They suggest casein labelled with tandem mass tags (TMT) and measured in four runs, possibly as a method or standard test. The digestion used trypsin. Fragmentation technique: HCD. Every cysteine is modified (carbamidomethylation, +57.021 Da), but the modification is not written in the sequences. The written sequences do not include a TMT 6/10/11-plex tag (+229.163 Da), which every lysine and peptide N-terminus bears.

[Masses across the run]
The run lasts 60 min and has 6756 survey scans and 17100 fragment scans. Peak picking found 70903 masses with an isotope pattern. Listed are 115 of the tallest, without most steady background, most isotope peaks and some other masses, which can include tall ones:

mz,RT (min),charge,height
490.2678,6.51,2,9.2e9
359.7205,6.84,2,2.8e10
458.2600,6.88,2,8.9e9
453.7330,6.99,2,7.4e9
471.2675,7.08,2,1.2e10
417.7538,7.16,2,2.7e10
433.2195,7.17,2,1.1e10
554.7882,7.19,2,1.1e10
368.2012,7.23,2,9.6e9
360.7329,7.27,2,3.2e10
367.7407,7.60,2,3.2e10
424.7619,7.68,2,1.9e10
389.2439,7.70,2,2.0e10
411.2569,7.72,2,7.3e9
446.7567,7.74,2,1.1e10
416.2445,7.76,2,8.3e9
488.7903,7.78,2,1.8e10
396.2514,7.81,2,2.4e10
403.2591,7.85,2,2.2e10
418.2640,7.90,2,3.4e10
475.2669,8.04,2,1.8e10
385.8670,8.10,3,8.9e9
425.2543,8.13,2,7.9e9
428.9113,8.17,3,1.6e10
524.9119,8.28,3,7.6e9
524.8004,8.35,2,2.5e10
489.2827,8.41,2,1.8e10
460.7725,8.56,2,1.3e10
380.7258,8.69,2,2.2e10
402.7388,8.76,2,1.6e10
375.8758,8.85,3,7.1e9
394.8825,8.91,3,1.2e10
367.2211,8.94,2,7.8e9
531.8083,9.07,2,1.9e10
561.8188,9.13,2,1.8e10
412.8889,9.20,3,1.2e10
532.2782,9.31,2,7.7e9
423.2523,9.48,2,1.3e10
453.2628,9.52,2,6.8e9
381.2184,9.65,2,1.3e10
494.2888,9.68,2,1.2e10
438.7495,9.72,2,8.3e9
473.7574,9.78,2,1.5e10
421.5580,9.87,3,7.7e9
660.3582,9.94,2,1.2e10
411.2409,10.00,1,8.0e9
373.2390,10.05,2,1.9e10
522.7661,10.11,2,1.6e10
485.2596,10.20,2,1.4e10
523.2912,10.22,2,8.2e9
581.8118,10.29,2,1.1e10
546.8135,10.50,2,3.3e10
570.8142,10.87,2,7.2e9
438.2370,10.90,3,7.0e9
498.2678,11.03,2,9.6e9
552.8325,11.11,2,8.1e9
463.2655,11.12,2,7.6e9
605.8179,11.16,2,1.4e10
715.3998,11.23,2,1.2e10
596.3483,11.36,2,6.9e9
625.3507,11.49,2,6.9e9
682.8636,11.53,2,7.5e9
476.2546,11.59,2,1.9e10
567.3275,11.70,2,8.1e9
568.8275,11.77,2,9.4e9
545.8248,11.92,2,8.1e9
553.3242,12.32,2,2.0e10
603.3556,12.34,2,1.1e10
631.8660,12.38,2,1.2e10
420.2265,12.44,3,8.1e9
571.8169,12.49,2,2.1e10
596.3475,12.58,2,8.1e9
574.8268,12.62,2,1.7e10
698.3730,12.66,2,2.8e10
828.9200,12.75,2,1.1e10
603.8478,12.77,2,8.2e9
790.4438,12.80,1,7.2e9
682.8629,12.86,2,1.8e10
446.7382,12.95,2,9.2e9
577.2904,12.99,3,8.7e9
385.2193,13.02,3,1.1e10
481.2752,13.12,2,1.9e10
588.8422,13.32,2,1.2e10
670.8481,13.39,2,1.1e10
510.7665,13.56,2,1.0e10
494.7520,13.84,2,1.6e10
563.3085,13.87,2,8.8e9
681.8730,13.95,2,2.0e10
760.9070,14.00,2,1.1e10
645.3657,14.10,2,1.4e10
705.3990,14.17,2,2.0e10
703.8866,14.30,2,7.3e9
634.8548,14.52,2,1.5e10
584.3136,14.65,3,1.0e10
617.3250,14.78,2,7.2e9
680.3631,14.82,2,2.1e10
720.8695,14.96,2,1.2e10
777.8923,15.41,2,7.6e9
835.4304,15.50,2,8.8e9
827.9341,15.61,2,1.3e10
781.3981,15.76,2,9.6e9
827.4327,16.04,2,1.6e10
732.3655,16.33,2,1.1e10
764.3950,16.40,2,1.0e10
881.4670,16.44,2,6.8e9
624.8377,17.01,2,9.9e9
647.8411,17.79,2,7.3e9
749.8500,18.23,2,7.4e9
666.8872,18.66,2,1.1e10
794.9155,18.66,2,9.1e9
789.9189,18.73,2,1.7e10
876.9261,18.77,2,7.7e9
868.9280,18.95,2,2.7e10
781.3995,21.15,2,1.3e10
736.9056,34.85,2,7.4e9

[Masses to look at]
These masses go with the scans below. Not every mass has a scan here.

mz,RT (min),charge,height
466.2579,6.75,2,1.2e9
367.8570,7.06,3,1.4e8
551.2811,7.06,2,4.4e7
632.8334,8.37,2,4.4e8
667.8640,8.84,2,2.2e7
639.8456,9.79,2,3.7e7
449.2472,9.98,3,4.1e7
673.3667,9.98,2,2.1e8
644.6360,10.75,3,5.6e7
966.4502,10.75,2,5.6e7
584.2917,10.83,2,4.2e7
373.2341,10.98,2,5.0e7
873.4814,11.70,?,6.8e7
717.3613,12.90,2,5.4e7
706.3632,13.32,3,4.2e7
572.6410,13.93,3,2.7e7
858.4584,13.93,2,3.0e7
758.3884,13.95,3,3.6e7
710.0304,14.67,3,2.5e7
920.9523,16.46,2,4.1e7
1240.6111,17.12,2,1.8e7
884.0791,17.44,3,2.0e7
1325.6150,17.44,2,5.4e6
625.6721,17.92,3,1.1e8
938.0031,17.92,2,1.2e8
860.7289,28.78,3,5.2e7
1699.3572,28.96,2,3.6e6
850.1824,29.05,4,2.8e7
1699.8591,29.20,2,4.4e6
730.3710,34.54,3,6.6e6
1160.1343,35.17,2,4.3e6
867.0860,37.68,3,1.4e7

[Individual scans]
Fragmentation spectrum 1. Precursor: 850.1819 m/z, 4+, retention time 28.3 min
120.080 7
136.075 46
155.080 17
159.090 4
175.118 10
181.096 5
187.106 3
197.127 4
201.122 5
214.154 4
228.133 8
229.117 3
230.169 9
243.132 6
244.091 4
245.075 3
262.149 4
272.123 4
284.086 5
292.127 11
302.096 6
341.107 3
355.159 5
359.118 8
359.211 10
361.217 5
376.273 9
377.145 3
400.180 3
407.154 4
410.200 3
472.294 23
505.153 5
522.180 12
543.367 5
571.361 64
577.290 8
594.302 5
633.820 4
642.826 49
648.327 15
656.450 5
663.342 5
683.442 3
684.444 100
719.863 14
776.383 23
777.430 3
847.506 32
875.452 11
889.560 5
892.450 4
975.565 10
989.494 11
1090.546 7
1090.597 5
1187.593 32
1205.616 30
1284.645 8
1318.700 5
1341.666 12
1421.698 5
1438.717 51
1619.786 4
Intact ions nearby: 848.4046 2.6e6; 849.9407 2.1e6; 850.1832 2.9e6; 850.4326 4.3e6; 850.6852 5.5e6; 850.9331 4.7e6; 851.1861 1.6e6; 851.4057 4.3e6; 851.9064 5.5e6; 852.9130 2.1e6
Matched peaks: y1 +R (175.118); y2 +S (262.149); y3 +V (361.217); y5 +SE (577.290); y6 +A (648.327); y7 +Q (776.383); y8 +V (875.452); y9 +N (989.494); y10 +T (1090.546); y11 +P (1187.593); y11²⁺ (594.302); y12 +P (1284.645); y12²⁺ (642.826); y13 +G (1341.666); y14 +P (1438.717); y14²⁺ (719.863); b1 +E (359.211); b2 +I (472.294); b3 +V (571.361); b4 +I (684.444); b5 +Y (847.506); b6 +Q (975.565); b7 +D (1090.597); b8 +D (1205.616); b9 +L (1318.700); b12 +EGD (1619.786); y12-H2O²⁺ (633.820); y14-NH3 (1421.698); a3 (543.367); a4 (656.450); internal-PG (155.080); internal-VS (187.106); internal-DL-CO (201.122); internal-VQ (228.133); internal-DL (229.117); internal-LE (243.132); internal-QD (244.091); internal-GDV (272.123); internal-EGD-H2O (284.086); internal-YQ (292.127); internal-EGD (302.096); internal-QDD (359.118); internal-GDVQ (400.180); internal-YQD (407.154); internal-PPTN (410.200); internal-YQDD (522.180); Y immonium (136.075); intact tag (230.169)
Top candidate: EIVIYQDDLEGDVQIPGPPTNVQASEVSR (99%)

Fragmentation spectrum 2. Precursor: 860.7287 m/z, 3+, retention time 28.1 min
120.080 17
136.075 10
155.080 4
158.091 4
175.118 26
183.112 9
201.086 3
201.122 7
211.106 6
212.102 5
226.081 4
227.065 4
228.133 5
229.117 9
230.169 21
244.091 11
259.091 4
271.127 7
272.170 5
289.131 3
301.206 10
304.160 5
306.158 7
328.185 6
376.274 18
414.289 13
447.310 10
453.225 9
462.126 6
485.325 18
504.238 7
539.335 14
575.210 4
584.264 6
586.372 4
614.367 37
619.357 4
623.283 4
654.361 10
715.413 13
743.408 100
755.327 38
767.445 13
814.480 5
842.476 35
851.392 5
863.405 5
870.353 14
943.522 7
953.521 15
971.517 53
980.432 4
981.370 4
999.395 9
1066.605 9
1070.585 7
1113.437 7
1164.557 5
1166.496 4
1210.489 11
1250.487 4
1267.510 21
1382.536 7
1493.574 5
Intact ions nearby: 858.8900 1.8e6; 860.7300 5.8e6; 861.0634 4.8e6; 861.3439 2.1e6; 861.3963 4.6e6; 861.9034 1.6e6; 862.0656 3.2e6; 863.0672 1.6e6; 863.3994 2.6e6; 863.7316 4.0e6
Matched peaks: y1 +R (175.118); y2 +M (306.158); y3 +F (453.225); y4 +M (584.264); y6 +GN (755.327); y7 +D (870.353); y8 +E (999.395); y9 +N (1113.437); y10 +P (1210.489); y11 +G (1267.510); y12 +D (1382.536); b1 +A (301.206); b2 +L (414.289); b3 +A (485.325); b4 +E (614.367); b5 +E (743.408); b6 +V (842.476); b7 +E (971.517); b8 +V (1070.585); y1-NH3 (158.091); y2-NH3 (289.131); y11-NH3 (1250.487); y13-NH3 (1493.574); a4 (586.372); a5 (715.413); a6 (814.480); a7 (943.522); internal-GP (155.080); internal-AE (201.086); internal-EV-CO (201.122); internal-EV-H2O (211.106); internal-PN (212.102); internal-VQ (228.133); internal-EV (229.117); internal-QD (244.091); internal-EE (259.091); internal-VEV (328.185); F immonium (120.080); intact tag (230.169)
Top candidate: ALAEEVEVQDGPNEDGNMFMR (99%)

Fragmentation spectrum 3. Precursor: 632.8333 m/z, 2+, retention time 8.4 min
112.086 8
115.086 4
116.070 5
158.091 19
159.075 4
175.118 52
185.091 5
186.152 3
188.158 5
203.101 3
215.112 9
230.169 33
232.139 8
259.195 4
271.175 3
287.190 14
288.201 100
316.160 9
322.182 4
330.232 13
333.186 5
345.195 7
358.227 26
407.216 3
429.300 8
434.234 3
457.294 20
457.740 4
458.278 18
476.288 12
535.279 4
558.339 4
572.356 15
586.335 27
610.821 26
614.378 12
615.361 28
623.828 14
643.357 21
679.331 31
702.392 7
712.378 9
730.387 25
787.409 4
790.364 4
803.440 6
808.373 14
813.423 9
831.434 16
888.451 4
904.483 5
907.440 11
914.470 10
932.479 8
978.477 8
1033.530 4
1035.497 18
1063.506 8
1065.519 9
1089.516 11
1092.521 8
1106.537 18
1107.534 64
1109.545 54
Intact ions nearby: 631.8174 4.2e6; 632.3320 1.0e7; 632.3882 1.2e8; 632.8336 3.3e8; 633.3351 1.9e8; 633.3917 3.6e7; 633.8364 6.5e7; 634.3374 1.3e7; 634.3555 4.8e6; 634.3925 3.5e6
Matched peaks: y1 +R (175.118); y2 +G (232.139); y3 +T (333.186); y4 +T (434.234); y5 +T (535.279); y7 +GS (679.331); y8 +E (808.373); y9 +V (907.440); y10 +A (978.477); b1 +G (287.190); b2 +A (358.227); b3 +V (457.294); b4 +E (586.335); b5 +G (643.357); b6 +S (730.387); b7 +T (831.434); b8 +T (932.479); b9 +T (1033.530); y1-NH3 (158.091); y2-NH3 (215.112); y3-NH3 (316.160); y8-H2O (790.364); b6-H2O (712.378); b7-H2O (813.423); b8-H2O (914.470); a1 (259.195); a2 (330.232); a3 (429.300); a4 (558.339); a5 (615.361); a6 (702.392); a7 (803.440); a8 (904.483); parent-H2O²⁺ (623.828); internal-TG (159.075); internal-TT-H2O (185.091); internal-TT (203.101); R-NH3 immonium (112.086); intact tag (230.169)
Top candidate: GAVEGSTTTGR (99%)

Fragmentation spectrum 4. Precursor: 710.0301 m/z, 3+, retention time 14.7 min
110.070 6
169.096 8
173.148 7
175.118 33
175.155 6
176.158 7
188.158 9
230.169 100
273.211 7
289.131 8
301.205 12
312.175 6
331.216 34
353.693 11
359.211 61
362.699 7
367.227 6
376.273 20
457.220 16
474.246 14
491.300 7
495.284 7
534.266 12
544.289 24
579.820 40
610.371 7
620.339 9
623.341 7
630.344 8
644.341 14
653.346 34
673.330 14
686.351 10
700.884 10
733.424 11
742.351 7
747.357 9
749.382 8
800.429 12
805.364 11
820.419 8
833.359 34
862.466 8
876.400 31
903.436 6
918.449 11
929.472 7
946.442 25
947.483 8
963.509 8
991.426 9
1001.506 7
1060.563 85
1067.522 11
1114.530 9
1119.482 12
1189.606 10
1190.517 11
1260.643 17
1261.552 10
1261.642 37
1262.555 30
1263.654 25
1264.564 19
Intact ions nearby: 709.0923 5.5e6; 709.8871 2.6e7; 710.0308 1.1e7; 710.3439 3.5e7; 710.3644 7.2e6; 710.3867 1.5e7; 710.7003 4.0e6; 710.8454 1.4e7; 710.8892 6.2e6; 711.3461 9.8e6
Matched peaks: y1 +K (376.273); y2 +D (491.300); y3 +E (620.339); y4 +E (749.382); y5 +A (820.419); b1 +H (367.227); b2 +Q (495.284); b3 +Q (623.341); b3²⁺ (312.175); b4²⁺ +T (362.699); b7 +LDD (1067.522); b7²⁺ (534.266); b4-H2O²⁺ (353.693); H immonium (110.070); intact tag (230.169)
Top candidate: HQQTLDDLQAEEDK (90%)

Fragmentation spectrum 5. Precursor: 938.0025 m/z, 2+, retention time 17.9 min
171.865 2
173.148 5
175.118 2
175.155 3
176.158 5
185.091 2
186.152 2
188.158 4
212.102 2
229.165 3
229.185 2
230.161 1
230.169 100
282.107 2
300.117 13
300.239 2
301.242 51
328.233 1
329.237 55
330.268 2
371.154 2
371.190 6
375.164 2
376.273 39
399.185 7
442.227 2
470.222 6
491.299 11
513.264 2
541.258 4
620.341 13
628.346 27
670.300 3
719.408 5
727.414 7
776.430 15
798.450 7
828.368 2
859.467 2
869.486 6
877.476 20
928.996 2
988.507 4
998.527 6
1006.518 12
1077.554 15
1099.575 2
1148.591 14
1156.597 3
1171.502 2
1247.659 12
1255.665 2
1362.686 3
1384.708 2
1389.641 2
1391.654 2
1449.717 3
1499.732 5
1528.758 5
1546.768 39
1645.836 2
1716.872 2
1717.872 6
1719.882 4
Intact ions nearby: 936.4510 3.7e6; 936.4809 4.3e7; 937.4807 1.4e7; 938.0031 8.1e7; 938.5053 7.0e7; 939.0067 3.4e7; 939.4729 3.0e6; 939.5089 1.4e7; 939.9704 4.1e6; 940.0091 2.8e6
Matched peaks: y1 +K (376.273); y2 +D (491.299); y3 +E (620.341); y4 +V (719.408); y5 +G (776.430); y6 +T (877.476); y7 +E (1006.518); y8 +A (1077.554); y9 +A (1148.591); y10 +V (1247.659); y11 +D (1362.686); y12 +S (1449.717); y13 +P (1546.768); b1 +V (329.237); b4 +PSD (628.346); b5 +V (727.414); b6 +A (798.450); b7 +A (869.486); b8 +E (998.527); b9 +T (1099.575); b10 +G (1156.597); b11 +V (1255.665); b12 +E (1384.708); b13 +D (1499.732); y6-H2O (859.467); y7-H2O (988.507); y13-H2O (1528.758); a1 (301.242); parent-H2O²⁺ (928.996); internal-PS (185.091); internal-PSD-H2O (282.107); internal-PSD (300.117); internal-VAAE (371.190); internal-PSDV (399.185); internal-PSDVA (470.222); internal-PSDVAA (541.258); intact tag (230.169)
Top candidate: VPSDVAAETGVEDK (99%)

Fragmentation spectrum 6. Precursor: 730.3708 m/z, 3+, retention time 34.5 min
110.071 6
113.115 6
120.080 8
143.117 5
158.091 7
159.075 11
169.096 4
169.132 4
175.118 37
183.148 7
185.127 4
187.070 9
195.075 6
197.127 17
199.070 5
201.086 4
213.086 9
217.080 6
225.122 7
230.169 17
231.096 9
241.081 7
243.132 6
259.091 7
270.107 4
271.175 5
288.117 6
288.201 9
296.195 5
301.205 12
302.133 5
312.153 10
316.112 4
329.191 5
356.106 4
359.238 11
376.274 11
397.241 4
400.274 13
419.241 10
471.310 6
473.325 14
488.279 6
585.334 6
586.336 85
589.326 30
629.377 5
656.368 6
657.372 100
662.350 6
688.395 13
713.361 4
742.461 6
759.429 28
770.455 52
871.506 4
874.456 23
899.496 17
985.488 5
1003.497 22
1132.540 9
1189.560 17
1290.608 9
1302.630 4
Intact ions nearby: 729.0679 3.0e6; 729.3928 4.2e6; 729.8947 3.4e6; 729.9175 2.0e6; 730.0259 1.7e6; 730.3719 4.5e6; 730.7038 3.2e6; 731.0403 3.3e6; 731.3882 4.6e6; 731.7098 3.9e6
Matched peaks: y1 +R (175.118); y2 +L (288.201); y3 +A (359.238); y4 +E (488.279); y5 +T (589.326); y6 +V (688.395); y7 +A (759.429); y8 +D (874.456); y9 +E (1003.497); y10 +E (1132.540); y11 +G (1189.560); y12 +T (1290.608); b1 +A (301.205); b2 +V (400.274); b3 +A (471.310); b4 +D (586.336); b5 +A (657.372); b6 +L (770.455); b7 +E (899.496); y1-NH3 (158.091); y2-NH3 (271.175); y9-H2O (985.488); a5 (629.377); a6 (742.461); a7 (871.506); internal-TG (159.075); internal-AL (185.127); internal-AD (187.070); internal-EA (201.086); internal-ET-H2O (213.086); internal-LE-H2O (225.122); internal-ET (231.096); internal-EE-H2O (241.081); internal-LE (243.132); internal-EE (259.091); internal-ETG-H2O (270.107); internal-ETG (288.117); internal-TEA (302.133); internal-GEE (316.112); intact tag (230.169)
Top candidate: AVADALETGEEDAVTEALR (99%)

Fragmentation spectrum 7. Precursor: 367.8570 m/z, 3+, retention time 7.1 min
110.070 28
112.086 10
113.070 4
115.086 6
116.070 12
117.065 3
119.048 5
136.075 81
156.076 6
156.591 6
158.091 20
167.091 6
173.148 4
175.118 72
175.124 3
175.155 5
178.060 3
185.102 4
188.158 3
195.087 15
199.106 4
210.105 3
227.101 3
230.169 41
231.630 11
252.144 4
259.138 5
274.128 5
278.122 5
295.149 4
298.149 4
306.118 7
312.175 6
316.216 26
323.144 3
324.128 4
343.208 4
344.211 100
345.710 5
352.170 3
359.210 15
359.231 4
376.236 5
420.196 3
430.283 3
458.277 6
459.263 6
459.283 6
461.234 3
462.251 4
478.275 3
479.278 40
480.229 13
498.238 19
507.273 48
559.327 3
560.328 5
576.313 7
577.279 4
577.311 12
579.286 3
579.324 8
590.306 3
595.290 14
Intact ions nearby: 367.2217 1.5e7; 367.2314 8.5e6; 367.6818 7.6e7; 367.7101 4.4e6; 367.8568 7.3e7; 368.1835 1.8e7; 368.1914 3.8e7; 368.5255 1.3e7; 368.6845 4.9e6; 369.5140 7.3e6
Matched peaks: y1 +R (175.118); y2 +H (312.175); y2²⁺ (156.591); y3²⁺ +G (185.102); y4 +E (498.238); y5 +P (595.290); y5²⁺ (298.149); b1 +N (344.211); b2 +Y (507.273); y1-NH3 (158.091); y2-NH3 (295.149); y3-NH3 (352.170); y4-H2O (480.229); y5-H2O (577.279); a1 (316.216); a2 (479.278); internal-GH-CO (167.091); internal-GH (195.087); internal-PE-CO (199.106); internal-PE (227.101); internal-EGH-H2O (306.118); internal-EGH (324.128); H immonium (110.070); R-NH3 immonium (112.086); Y immonium (136.075); intact tag (230.169)
Top candidate: NYPEGHR (99%)

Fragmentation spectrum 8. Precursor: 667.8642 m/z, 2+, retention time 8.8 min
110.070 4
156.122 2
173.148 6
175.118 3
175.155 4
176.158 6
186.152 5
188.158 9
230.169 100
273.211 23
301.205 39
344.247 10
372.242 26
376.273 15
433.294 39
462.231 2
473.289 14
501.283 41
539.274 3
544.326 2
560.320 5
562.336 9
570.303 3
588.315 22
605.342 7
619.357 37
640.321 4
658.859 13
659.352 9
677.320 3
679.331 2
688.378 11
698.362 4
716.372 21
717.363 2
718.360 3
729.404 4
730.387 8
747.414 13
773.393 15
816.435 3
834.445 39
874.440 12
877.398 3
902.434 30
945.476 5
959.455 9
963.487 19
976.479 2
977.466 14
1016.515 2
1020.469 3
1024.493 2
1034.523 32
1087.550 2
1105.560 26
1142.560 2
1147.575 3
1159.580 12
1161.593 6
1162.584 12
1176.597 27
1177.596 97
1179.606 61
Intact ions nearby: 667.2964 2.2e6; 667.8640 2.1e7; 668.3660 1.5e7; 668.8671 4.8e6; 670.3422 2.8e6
Matched peaks: y1 +K (376.273); y2 +G (433.294); y3 +E (562.336); y4 +G (619.357); y5 +Q (747.414); y6 +S (834.445); y7 +E (963.487); y8 +A (1034.523); b1 +A (301.205); b2 +A (372.242); b3 +E (501.283); b4 +S (588.315); b5 +Q (716.372); b6 +G (773.393); b7 +E (902.434); b8 +G (959.455); y3-H2O (544.326); y5-H2O (729.404); y5-NH3 (730.387); y6-H2O (816.435); y7-H2O (945.476); y8-H2O (1016.515); b4-H2O (570.303); b5-H2O (698.362); a1 (273.211); a2 (344.247); a3 (473.289); a4 (560.320); a5 (688.378); a7 (874.440); parent-H2O²⁺ (658.859); parent-NH3²⁺ (659.352); intact tag (230.169)
Top candidate: AAESQGEGK (99%)

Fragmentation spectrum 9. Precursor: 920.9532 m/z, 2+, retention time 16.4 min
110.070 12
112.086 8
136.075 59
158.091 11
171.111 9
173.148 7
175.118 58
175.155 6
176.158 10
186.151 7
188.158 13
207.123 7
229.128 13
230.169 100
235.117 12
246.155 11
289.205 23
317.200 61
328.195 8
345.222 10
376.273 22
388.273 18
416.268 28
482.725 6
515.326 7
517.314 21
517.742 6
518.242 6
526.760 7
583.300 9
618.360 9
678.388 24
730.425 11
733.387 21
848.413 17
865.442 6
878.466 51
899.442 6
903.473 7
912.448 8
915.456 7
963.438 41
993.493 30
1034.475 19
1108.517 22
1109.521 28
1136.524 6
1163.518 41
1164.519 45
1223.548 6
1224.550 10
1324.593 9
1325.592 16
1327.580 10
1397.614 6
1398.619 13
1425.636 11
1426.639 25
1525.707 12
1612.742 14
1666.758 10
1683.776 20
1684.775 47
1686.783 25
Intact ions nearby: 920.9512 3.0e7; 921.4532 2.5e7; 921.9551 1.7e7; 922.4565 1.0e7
Matched peaks: y1 +R (175.118); y2 +A (246.155); y3 +V (345.222); y5 +AV (515.326); y6 +Y (678.388); y8 +AE (878.466); y9 +D (993.493); y10 +D (1108.517); y11 +D (1223.548); y12 +T (1324.593); y13 +T (1425.636); b1 +S (317.200); b2 +V (416.268); b3 +T (517.314); b4 +T (618.360); b5 +D (733.387); b6 +D (848.413); b7 +D (963.438); b8 +A (1034.475); b9 +E (1163.518); b11 +YA (1397.614); y1-NH3 (158.091); y2-NH3 (229.128); y3-NH3 (328.195); a1 (289.205); a2 (388.273); parent-NH3²⁺ (912.448); internal-AV (171.111); R-NH3 immonium (112.086); Y immonium (136.075); intact tag (230.169); y10+i (1109.521); b9+i (1164.519)
Top candidate: SVTTDDDAEYAVVAR (99%)

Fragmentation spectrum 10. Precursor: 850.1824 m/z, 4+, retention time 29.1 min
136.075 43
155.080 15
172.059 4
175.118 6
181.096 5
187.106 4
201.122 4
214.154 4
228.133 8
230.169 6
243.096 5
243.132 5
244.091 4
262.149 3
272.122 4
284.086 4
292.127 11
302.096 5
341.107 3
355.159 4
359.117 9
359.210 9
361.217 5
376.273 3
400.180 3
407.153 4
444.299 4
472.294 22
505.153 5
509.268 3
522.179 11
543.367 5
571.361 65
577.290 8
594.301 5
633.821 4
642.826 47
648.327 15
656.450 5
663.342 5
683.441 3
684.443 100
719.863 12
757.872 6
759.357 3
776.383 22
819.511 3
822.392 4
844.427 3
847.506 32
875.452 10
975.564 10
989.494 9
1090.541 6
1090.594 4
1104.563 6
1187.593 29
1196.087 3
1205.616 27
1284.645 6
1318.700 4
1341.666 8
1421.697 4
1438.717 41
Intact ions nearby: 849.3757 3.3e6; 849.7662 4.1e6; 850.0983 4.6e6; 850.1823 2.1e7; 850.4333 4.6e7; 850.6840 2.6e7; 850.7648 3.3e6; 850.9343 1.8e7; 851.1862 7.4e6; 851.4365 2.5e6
The same precursor as scan 1. Shared peaks include that scan's y10, y11, y11²⁺, y12, y12²⁺, y13, y14 and y14²⁺.
Matched peaks: y1 +R (175.118); y2 +S (262.149); y3 +V (361.217); y5 +SE (577.290); y6 +A (648.327); y7 +Q (776.383); y8 +V (875.452); y9 +N (989.494); y10 +T (1090.541); y11 +P (1187.593); y11²⁺ (594.301); y12 +P (1284.645); y12²⁺ (642.826); y13 +G (1341.666); y14 +P (1438.717); y14²⁺ (719.863); b1 +E (359.210); b2 +I (472.294); b3 +V (571.361); b4 +I (684.443); b5 +Y (847.506); b6 +Q (975.564); b7 +D (1090.594); b8 +D (1205.616); b9 +L (1318.700); y7-NH3 (759.357); y12-H2O²⁺ (633.821); y14-NH3 (1421.697); a2 (444.299); a3 (543.367); a4 (656.450); a5 (819.511); internal-PG (155.080); internal-VS (187.106); internal-VQ (228.133); internal-LE (243.132); internal-QD (244.091); internal-GDV (272.122); internal-EGD-H2O (284.086); internal-YQ (292.127); internal-EGD (302.096); internal-QDD (359.117); internal-GDVQ (400.180); internal-YQD (407.153); internal-PPTNV (509.268); internal-YQDD (522.179); Y immonium (136.075); intact tag (230.169)
Top candidate: EIVIYQDDLEGDVQIPGPPTNVQASEVSR (99%)

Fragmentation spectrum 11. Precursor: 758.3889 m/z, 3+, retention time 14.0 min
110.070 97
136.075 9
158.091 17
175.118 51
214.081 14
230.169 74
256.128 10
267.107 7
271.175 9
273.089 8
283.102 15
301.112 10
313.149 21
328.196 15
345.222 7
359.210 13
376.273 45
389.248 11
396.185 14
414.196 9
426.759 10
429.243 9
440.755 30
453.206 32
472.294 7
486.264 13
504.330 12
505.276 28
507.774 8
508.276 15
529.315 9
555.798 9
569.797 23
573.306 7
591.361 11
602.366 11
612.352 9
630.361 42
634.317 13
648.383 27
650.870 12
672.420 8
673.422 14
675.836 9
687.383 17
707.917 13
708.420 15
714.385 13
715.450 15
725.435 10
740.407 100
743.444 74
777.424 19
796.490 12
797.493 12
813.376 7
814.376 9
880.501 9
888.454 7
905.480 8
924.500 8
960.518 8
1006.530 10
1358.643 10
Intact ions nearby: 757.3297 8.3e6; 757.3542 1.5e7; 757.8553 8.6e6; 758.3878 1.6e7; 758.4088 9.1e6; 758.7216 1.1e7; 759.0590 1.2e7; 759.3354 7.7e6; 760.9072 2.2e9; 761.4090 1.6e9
Matched peaks: y1 +K (376.273); y2 +Q (504.330); y3 +S (591.361); y4 +G (648.383); y5 +E (777.424); y6 +Q (905.480); y7 +T (1006.530); b1 +E (359.210); b2 +L (472.294); b3 +G (529.315); b4 +T (630.361); b5 +L (743.444); b6 +H (880.501); b6²⁺ (440.755); b7²⁺ +E (505.276); b8²⁺ +E (569.797); b9²⁺ +E (634.317); y6-NH3 (888.454); b4-H2O (612.352); b5-H2O (725.435); b10-H2O²⁺ (675.836); a4 (602.366); a5 (715.450); internal-HE (267.107); H immonium (110.070); intact tag (230.169)
Top candidate: ELGTLHEEETQEGSQK (99%)

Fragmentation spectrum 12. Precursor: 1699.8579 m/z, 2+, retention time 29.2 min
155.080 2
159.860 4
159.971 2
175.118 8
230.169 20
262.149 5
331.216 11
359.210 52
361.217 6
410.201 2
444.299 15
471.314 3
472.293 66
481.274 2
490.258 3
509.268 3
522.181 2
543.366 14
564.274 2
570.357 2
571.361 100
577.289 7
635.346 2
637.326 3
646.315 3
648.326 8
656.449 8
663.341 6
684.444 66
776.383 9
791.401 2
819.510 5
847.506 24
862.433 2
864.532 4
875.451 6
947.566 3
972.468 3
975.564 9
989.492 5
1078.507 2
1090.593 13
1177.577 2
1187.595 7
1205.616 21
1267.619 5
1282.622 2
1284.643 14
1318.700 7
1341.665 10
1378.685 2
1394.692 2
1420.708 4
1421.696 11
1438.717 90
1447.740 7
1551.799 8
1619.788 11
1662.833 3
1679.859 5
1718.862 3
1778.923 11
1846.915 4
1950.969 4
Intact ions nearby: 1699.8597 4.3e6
Matched peaks: y1 +R (175.118); y2 +S (262.149); y3 +V (361.217); y4 +E (490.258); y5 +S (577.289); y6 +A (648.326); y7 +Q (776.383); y8 +V (875.451); y9 +N (989.492); y11 +PT (1187.595); y12 +P (1284.643); y13 +G (1341.665); y14 +P (1438.717); y15 +I (1551.799); y16 +Q (1679.859); y17 +V (1778.923); y19 +GD (1950.969); b1 +E (359.210); b2 +I (472.293); b3 +V (571.361); b4 +I (684.444); b5 +Y (847.506); b6 +Q (975.564); b7 +D (1090.593); b8 +D (1205.616); b9 +L (1318.700); b10 +E (1447.740); b12 +GD (1619.788); b13 +V (1718.862); b14 +Q (1846.915); y9-NH3 (972.468); y12-NH3 (1267.619); y14-H2O (1420.708); y14-NH3 (1421.696); y16-NH3 (1662.833); a1 (331.216); a2 (444.299); a3 (543.366); a4 (656.449); a5 (819.510); a6 (947.566); internal-PG (155.080); internal-PPTN (410.201); internal-PPTNV (509.268); internal-YQDD (522.181); internal-PGPPTN (564.274); internal-PPTNVQ (637.326); intact tag (230.169)
Top candidate: EIVIYQDDLEGDVQIPGPPTNVQASEVSR as its M+1 isotope (99%)

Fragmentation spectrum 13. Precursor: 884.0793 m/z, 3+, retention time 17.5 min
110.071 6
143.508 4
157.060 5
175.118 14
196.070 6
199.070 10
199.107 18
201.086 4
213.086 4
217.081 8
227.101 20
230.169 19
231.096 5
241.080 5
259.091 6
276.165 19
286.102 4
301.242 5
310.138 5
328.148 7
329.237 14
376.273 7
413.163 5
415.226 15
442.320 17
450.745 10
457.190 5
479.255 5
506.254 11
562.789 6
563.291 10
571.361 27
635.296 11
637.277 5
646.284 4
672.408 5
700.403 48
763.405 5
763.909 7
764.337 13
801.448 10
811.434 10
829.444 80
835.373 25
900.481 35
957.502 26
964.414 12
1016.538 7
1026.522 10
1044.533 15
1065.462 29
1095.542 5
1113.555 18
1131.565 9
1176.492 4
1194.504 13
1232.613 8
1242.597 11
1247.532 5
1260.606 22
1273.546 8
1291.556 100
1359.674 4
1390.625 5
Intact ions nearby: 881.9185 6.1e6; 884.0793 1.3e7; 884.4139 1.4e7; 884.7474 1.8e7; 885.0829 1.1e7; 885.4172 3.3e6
Matched peaks: y1 +R (175.118); y2 +T (276.165); y4 +TE (506.254); y5 +E (635.296); y6 +E (764.337); y7 +A (835.373); y8 +E (964.414); y9 +T (1065.462); y10 +E (1194.504); y11 +P (1291.556); y11²⁺ (646.284); y12 +V (1390.625); b1 +V (329.237); b2 +L (442.320); b3 +E (571.361); b4 +E (700.403); b5 +E (829.444); b6 +A (900.481); b7 +G (957.502); b8 +S (1044.533); b9 +S (1131.565); b10 +E (1260.606); b11 +V (1359.674); y10-H2O (1176.492); y11-H2O (1273.546); y11-H2O²⁺ (637.277); b5-H2O (811.434); b8-H2O (1026.522); b9-H2O (1113.555); b10-H2O (1242.597); a1 (301.242); a4 (672.408); a5 (801.448); a8 (1016.538); a10 (1232.613); internal-SE-H2O (199.070); internal-PE-CO (199.107); internal-EA (201.086); internal-ET-H2O (213.086); internal-SE (217.081); internal-PE (227.101); internal-ET (231.096); internal-EE-H2O (241.080); internal-EE (259.091); internal-PET-H2O (310.138); internal-PET (328.148); internal-PETE (457.190); intact tag (230.169)
Top candidate: VLEEEAGSSEVPETEAEETETR (99%)

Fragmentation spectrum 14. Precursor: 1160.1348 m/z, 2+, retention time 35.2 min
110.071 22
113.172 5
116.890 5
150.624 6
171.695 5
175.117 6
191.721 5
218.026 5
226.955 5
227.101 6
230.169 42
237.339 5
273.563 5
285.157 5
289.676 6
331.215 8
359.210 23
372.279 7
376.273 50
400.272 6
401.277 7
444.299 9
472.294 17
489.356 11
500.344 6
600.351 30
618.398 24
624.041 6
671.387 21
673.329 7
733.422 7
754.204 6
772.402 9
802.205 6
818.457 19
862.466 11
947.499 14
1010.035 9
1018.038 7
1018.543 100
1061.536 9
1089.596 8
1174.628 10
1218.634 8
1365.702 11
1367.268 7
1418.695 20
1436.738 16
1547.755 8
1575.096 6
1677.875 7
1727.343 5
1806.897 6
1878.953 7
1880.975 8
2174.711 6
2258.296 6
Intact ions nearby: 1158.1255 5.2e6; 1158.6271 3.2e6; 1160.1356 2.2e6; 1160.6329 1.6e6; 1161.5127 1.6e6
Matched peaks: b1 +E (359.210); b2 +L (472.294); b3 +Q (600.351); b4 +A (671.387); b5 +F (818.457); b6 +E (947.499); b7 +N (1061.536); b8 +I (1174.628); b10 +ED (1418.695); a1 (331.215); a2 (444.299); intact tag (230.169)
Top candidate: ELQAFENIEDEIKLIG (99%)

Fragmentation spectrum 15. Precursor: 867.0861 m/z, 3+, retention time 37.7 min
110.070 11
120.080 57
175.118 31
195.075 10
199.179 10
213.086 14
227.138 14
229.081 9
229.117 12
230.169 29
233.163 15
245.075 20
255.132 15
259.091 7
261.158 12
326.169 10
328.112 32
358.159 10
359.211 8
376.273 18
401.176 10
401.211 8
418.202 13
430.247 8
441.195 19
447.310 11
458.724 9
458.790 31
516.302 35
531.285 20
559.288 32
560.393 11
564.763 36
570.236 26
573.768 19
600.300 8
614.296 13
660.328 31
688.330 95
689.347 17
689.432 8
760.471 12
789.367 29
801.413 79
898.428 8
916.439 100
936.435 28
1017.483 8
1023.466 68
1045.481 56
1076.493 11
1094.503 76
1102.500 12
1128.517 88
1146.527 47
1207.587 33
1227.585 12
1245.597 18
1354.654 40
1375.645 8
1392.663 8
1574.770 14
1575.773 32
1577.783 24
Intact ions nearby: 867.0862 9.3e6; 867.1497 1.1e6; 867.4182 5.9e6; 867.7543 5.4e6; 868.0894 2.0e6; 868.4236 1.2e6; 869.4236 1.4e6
Matched peaks: y1 +R (175.118); y3 +NE (418.202); y4 +I (531.285); y5 +E (660.328); y6 +E (789.367); y7 +F (936.435); y8 +S (1023.466); y9 +A (1094.503); y10 +L (1207.587); y11 +F (1354.654); b1 +E (359.211); b2 +A (430.247); b3 +E (559.288); b4 +E (688.330); b5 +L (801.413); b6 +D (916.439); b7 +E (1045.481); b8 +T (1146.527); b9 +V (1245.597); b10 +F (1392.663); y3-NH3 (401.176); y9-H2O (1076.493); b6-H2O (898.428); b8-H2O (1128.517); b9-H2O (1227.585); a7 (1017.483); internal-LD (229.117); internal-FL-CO (233.163); internal-DE (245.075); internal-EE (259.091); internal-FL (261.158); internal-ELD (358.159); F immonium (120.080); intact tag (230.169)
Top candidate: EAEELDETVFLASFEEINER (99%)

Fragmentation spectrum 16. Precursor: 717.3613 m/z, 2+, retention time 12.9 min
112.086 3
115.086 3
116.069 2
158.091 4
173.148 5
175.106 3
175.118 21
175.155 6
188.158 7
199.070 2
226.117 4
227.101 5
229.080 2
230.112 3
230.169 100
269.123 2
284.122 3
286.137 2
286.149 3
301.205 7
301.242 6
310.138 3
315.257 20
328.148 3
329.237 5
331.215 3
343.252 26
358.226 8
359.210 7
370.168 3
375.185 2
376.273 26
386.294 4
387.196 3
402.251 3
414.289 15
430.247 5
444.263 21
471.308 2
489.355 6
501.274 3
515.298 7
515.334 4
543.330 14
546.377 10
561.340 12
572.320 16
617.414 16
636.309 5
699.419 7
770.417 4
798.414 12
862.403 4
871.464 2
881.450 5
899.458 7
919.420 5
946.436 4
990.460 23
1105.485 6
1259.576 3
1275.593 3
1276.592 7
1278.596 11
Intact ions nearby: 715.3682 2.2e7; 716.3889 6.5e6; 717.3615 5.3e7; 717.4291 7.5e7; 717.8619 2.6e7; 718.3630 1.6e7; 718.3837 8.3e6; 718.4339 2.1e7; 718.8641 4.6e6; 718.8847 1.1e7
Matched peaks: y1 +R (175.118); y5 (636.309); y7 +PE (862.403); y8 +G (919.420); y9 +A (990.460); y10 +D (1105.485); b1 +V (329.237); b2 +D (444.263); b3 +A (515.298); b4 +G (572.320); b6 +PE (798.414); b7 +T (899.458); y1-NH3 (158.091); y2-NH3 (286.149); y3-NH3 (387.196); b7-H2O (881.450); a1 (301.242); a6 (770.417); a7 (871.464); internal-AGP (226.117); internal-GPE (284.122); internal-PET-H2O (310.138); internal-PET (328.148); R-NH3 immonium (112.086); intact tag (230.169)
Top candidate: VDAGPETMTQR (99%)

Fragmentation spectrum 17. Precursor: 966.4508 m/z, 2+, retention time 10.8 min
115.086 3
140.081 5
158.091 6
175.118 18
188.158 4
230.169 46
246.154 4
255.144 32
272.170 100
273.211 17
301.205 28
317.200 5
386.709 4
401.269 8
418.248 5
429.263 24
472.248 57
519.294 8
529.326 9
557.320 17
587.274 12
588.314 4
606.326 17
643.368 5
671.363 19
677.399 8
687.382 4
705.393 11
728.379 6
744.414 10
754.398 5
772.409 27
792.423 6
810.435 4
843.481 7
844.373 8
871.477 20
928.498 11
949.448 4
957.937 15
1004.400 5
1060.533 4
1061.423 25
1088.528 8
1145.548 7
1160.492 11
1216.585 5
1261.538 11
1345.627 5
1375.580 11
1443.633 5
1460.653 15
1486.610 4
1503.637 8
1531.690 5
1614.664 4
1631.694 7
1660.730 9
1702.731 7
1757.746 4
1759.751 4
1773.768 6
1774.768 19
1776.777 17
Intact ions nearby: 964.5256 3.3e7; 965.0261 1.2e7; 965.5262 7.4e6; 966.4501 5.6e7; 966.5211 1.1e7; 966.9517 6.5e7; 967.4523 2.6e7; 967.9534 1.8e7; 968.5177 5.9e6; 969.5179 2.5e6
Matched peaks: y1 +R (175.118); y2 +P (272.170); y4 +AE (472.248); y5 +D (587.274); y8 +GAE (844.373); y9 +C (1004.400); y10 +G (1061.423); y11 +V (1160.492); y12 +T (1261.538); y13 +N (1375.580); y14 +Q (1503.637); y15 +Q (1631.694); b1 +A (301.205); b2 +Q (429.263); b3 +Q (557.320); b4 +N (671.363); b5 +T (772.409); b6 +V (871.477); b7 +G (928.498); b8 +C (1088.528); b9 +G (1145.548); b10 +A (1216.585); b11 +E (1345.627); b12 +D (1460.653); b13 +A (1531.690); b14 +E (1660.730); y1-NH3 (158.091); y2-NH3 (255.144); y14-NH3 (1486.610); y15-NH3 (1614.664); b5-H2O (754.398); b12-NH3 (1443.633); a1 (273.211); a2 (401.269); a3 (529.326); a4 (643.368); a5 (744.414); a6 (843.481); a8 (1060.533); parent-NH3²⁺ (957.937); intact tag (230.169)
Top candidate: AQQNTVGCGAEDAEPR (99%)

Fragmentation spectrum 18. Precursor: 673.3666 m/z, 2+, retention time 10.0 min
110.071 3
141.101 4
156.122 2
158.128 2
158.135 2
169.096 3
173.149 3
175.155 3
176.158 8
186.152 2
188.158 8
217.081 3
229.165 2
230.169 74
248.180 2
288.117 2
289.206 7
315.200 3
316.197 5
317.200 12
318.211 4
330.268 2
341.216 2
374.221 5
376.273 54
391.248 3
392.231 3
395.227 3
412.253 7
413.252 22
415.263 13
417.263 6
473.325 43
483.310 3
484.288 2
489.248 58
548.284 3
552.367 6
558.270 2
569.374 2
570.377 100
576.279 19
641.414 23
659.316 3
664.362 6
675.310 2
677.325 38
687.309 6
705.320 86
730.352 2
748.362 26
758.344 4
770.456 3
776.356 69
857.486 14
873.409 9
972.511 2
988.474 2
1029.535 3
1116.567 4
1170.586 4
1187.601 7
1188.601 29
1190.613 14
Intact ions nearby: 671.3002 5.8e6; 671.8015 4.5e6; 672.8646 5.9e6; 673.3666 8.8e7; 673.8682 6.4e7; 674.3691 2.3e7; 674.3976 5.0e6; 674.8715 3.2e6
Matched peaks: y1 +K (376.273); y2 +P (473.325); y3 +P (570.377); y4 +A (641.414); y5 +E (770.456); y6 +S (857.486); y7 +D (972.511); y8 +G (1029.535); b1 +S (317.200); b2 +G (374.221); b3 +D (489.248); b4 +S (576.279); b5 +E (705.320); b6 +A (776.356); b7 +P (873.409); y3-H2O (552.367); b4-H2O (558.270); b5-H2O (687.309); b6-H2O (758.344); a1 (289.206); a4 (548.284); a5 (677.325); a6 (748.362); parent-H2O²⁺ (664.362); internal-AP-CO (141.101); internal-AP (169.096); internal-SE (217.081); internal-SEA (288.117); intact tag (230.169)
Top candidate: SGDSEAPPK (99%)

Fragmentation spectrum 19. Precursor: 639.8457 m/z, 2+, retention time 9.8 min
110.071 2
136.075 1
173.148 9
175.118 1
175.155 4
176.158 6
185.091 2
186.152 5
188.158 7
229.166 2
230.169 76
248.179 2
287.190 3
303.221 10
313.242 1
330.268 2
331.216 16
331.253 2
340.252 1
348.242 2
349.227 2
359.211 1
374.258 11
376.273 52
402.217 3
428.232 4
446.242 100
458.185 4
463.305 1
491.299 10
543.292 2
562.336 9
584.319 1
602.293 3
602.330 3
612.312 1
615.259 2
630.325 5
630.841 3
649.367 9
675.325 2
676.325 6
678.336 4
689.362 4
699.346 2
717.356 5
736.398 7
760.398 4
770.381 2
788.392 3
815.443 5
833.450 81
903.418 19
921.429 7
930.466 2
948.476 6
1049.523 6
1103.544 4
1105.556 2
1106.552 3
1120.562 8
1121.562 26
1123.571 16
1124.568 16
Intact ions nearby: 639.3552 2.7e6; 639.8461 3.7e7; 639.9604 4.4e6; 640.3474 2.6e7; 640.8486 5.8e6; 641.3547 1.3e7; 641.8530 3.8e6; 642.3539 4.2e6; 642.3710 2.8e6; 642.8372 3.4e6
Matched peaks: y1 +K (376.273); y2 +D (491.299); y3 +A (562.336); y4 +S (649.367); y5 +S (736.398); y6 +P (833.450); y7 +D (948.476); b1 +T (331.216); b2 +D (446.242); b3 +P (543.292); b4 +S (630.325); b5 +S (717.356); b6 +A (788.392); b7 +D (903.418); y6-H2O (815.443); y7-H2O (930.466); b2-H2O (428.232); b4-H2O (612.312); b5-H2O (699.346); b6-H2O (770.381); a1 (303.221); a4 (602.330); a5 (689.362); a6 (760.398); parent-H2O²⁺ (630.841); internal-PS (185.091); internal-PSSAD (458.185); intact tag (230.169)
Top candidate: TDPSSADK (99%)

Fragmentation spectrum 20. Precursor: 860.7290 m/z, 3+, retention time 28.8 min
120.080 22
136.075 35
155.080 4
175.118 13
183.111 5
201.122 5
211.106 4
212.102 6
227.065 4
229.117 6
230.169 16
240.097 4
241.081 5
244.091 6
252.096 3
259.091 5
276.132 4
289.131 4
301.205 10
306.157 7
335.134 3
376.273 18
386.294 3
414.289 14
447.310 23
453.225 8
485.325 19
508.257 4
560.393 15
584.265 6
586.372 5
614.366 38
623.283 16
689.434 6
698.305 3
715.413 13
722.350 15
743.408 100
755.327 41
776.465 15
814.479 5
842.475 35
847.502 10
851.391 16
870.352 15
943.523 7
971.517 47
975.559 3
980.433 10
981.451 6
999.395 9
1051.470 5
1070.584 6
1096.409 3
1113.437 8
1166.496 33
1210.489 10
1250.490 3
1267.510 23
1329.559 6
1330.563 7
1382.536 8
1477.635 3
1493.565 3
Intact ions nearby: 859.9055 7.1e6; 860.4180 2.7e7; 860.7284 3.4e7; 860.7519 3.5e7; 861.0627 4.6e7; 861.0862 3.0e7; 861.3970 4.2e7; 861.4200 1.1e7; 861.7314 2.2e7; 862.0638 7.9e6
The same precursor as scan 2. The peaks in common include that scan's y4, y6, y7, y8, y9, y10, y11 and y12.
Matched peaks: y1 +R (175.118); y2 +M (306.157); y3 +F (453.225); y4 +M (584.265); y5 +N (698.305); y6 +G (755.327); y7 +D (870.352); y8 +E (999.395); y9 +N (1113.437); y10 +P (1210.489); y11 +G (1267.510); y12 +D (1382.536); b1 +A (301.205); b2 +L (414.289); b3 +A (485.325); b4 +E (614.366); b5 +E (743.408); b6 +V (842.475); b7 +E (971.517); b8 +V (1070.584); y2-NH3 (289.131); y9-NH3 (1096.409); y11-NH3 (1250.490); y13-NH3 (1493.565); a2 (386.294); a4 (586.372); a5 (715.413); a6 (814.479); a7 (943.523); internal-GP (155.080); internal-EV-CO (201.122); internal-EV-H2O (211.106); internal-PN (212.102); internal-EV (229.117); internal-EE-H2O (241.081); internal-QD (244.091); internal-EE (259.091); F immonium (120.080); intact tag (230.169)
Top candidate: ALAEEVEVQDGPNEDGNMFMR (99%)

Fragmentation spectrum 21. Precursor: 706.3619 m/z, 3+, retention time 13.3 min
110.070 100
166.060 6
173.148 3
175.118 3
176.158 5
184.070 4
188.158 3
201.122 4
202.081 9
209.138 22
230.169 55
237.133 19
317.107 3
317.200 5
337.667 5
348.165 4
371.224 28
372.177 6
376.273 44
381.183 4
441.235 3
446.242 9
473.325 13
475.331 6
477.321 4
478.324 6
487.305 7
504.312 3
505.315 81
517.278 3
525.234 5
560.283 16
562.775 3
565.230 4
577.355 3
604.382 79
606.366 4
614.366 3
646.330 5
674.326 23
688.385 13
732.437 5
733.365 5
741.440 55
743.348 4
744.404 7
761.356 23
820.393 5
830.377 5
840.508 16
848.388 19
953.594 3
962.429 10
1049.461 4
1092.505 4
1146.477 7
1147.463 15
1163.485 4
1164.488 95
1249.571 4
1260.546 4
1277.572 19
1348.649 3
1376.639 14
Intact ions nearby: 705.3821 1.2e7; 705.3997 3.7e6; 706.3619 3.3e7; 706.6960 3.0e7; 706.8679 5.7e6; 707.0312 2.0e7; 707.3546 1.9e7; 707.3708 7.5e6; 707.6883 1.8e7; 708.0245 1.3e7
Matched peaks: y1 +K (376.273); y2 +E (505.315); y3 +V (604.382); y4 +H (741.440); y4²⁺ (371.224); y5 +V (840.508); y6 +I (953.594); b1 +S (317.200); b2 +E (446.242); b3 +N (560.283); b4 +N (674.326); b5 +S (761.356); b6 +S (848.388); b7 +N (962.429); b8 +S (1049.461); b9 +D (1164.488); b10 +I (1277.572); b11 +V (1376.639); y2-H2O (487.305); b5-H2O (743.348); b6-H2O (830.377); b9-H2O (1146.477); b9-NH3 (1147.463); b10-NH3 (1260.546); a4 (646.330); a5 (733.365); a6 (820.393); a10 (1249.571); a11 (1348.649); internal-NS-H2O (184.070); internal-NS (202.081); internal-VH-CO (209.138); internal-VH (237.133); internal-NSD (317.107); H immonium (110.070); intact tag (230.169)
Top candidate: SENNSSNSDIVHVEK (99%)

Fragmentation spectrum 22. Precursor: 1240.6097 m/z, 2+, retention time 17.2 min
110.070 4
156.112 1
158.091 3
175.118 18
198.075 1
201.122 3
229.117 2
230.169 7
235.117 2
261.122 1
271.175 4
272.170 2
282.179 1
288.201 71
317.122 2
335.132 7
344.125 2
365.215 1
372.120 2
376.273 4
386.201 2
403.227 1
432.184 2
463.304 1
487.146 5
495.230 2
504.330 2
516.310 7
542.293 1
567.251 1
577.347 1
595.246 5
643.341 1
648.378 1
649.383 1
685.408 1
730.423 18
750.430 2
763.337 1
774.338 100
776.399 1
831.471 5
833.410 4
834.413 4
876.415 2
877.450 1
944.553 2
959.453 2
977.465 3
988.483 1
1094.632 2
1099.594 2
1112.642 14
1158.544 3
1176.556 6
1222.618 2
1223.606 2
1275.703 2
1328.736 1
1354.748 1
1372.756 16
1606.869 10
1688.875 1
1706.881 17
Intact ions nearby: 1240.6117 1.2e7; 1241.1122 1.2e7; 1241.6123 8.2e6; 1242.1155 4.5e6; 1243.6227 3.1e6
Matched peaks: none made
Top candidate: none found

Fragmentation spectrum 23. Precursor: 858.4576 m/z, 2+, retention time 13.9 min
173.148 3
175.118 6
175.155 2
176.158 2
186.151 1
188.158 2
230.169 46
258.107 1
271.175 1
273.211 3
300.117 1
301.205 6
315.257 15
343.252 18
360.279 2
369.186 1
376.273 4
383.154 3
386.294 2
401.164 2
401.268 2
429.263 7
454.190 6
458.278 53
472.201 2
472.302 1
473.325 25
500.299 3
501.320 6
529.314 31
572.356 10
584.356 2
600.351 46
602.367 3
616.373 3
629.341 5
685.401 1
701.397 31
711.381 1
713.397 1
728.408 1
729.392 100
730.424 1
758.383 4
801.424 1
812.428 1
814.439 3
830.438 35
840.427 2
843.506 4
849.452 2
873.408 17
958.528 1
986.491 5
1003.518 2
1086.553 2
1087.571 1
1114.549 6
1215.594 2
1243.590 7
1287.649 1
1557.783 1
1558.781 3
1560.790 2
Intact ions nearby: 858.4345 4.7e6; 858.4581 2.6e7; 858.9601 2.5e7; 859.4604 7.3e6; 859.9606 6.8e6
Matched peaks: y1 +K (376.273); y2 +P (473.325); y3 +E (602.367); y4 +Q (730.424); y5 +L (843.506); y6 +D (958.528); y7 +E (1087.571); y9 +AE (1287.649); b1 +A (301.205); b2 +Q (429.263); b3 +A (500.299); b4 +E (629.341); b5 +E (758.383); b6 +D (873.408); b7 +L (986.491); b8 +Q (1114.549); b9 +E (1243.590); y3-H2O (584.356); y4-NH3 (713.397); a1 (273.211); a2 (401.268); a3 (472.302); a8 (1086.553); a9 (1215.594); parent-H2O²⁺ (849.452); intact tag (230.169)
Top candidate: AQAEEDLQEPK (99%)

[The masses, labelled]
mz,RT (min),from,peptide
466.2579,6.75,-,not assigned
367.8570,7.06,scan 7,NYPEGHR
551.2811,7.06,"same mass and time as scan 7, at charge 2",NYPEGHR
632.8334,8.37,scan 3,GAVEGSTTTGR
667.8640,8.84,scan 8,AAESQGEGK
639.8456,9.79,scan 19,TDPSSADK
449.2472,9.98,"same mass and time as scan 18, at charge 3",SGDSEAPPK
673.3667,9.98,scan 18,SGDSEAPPK
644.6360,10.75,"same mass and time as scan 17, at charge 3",AQQNTVGCGAEDAEPR
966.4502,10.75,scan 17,AQQNTVGCGAEDAEPR
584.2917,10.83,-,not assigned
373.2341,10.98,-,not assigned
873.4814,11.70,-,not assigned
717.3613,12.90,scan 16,VDAGPETMTQR
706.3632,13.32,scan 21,SENNSSNSDIVHVEK
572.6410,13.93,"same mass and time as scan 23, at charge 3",AQAEEDLQEPK
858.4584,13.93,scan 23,AQAEEDLQEPK
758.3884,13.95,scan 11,ELGTLHEEETQEGSQK
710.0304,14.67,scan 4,HQQTLDDLQAEEDK
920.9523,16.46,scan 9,SVTTDDDAEYAVVAR
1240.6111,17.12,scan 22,not assigned
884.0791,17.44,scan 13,VLEEEAGSSEVPETEAEETETR
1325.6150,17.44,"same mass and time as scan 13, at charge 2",VLEEEAGSSEVPETEAEETETR
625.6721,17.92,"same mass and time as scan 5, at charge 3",VPSDVAAETGVEDK
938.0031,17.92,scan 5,VPSDVAAETGVEDK
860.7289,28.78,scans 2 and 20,ALAEEVEVQDGPNEDGNMFMR
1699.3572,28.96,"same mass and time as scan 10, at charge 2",EIVIYQDDLEGDVQIPGPPTNVQASEVSR
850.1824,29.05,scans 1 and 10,EIVIYQDDLEGDVQIPGPPTNVQASEVSR
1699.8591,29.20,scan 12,EIVIYQDDLEGDVQIPGPPTNVQASEVSR as its M+1 isotope
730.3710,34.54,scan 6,AVADALETGEEDAVTEALR
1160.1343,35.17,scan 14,ELQAFENIEDEIKLIG
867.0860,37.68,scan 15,EAEELDETVFLASFEEINER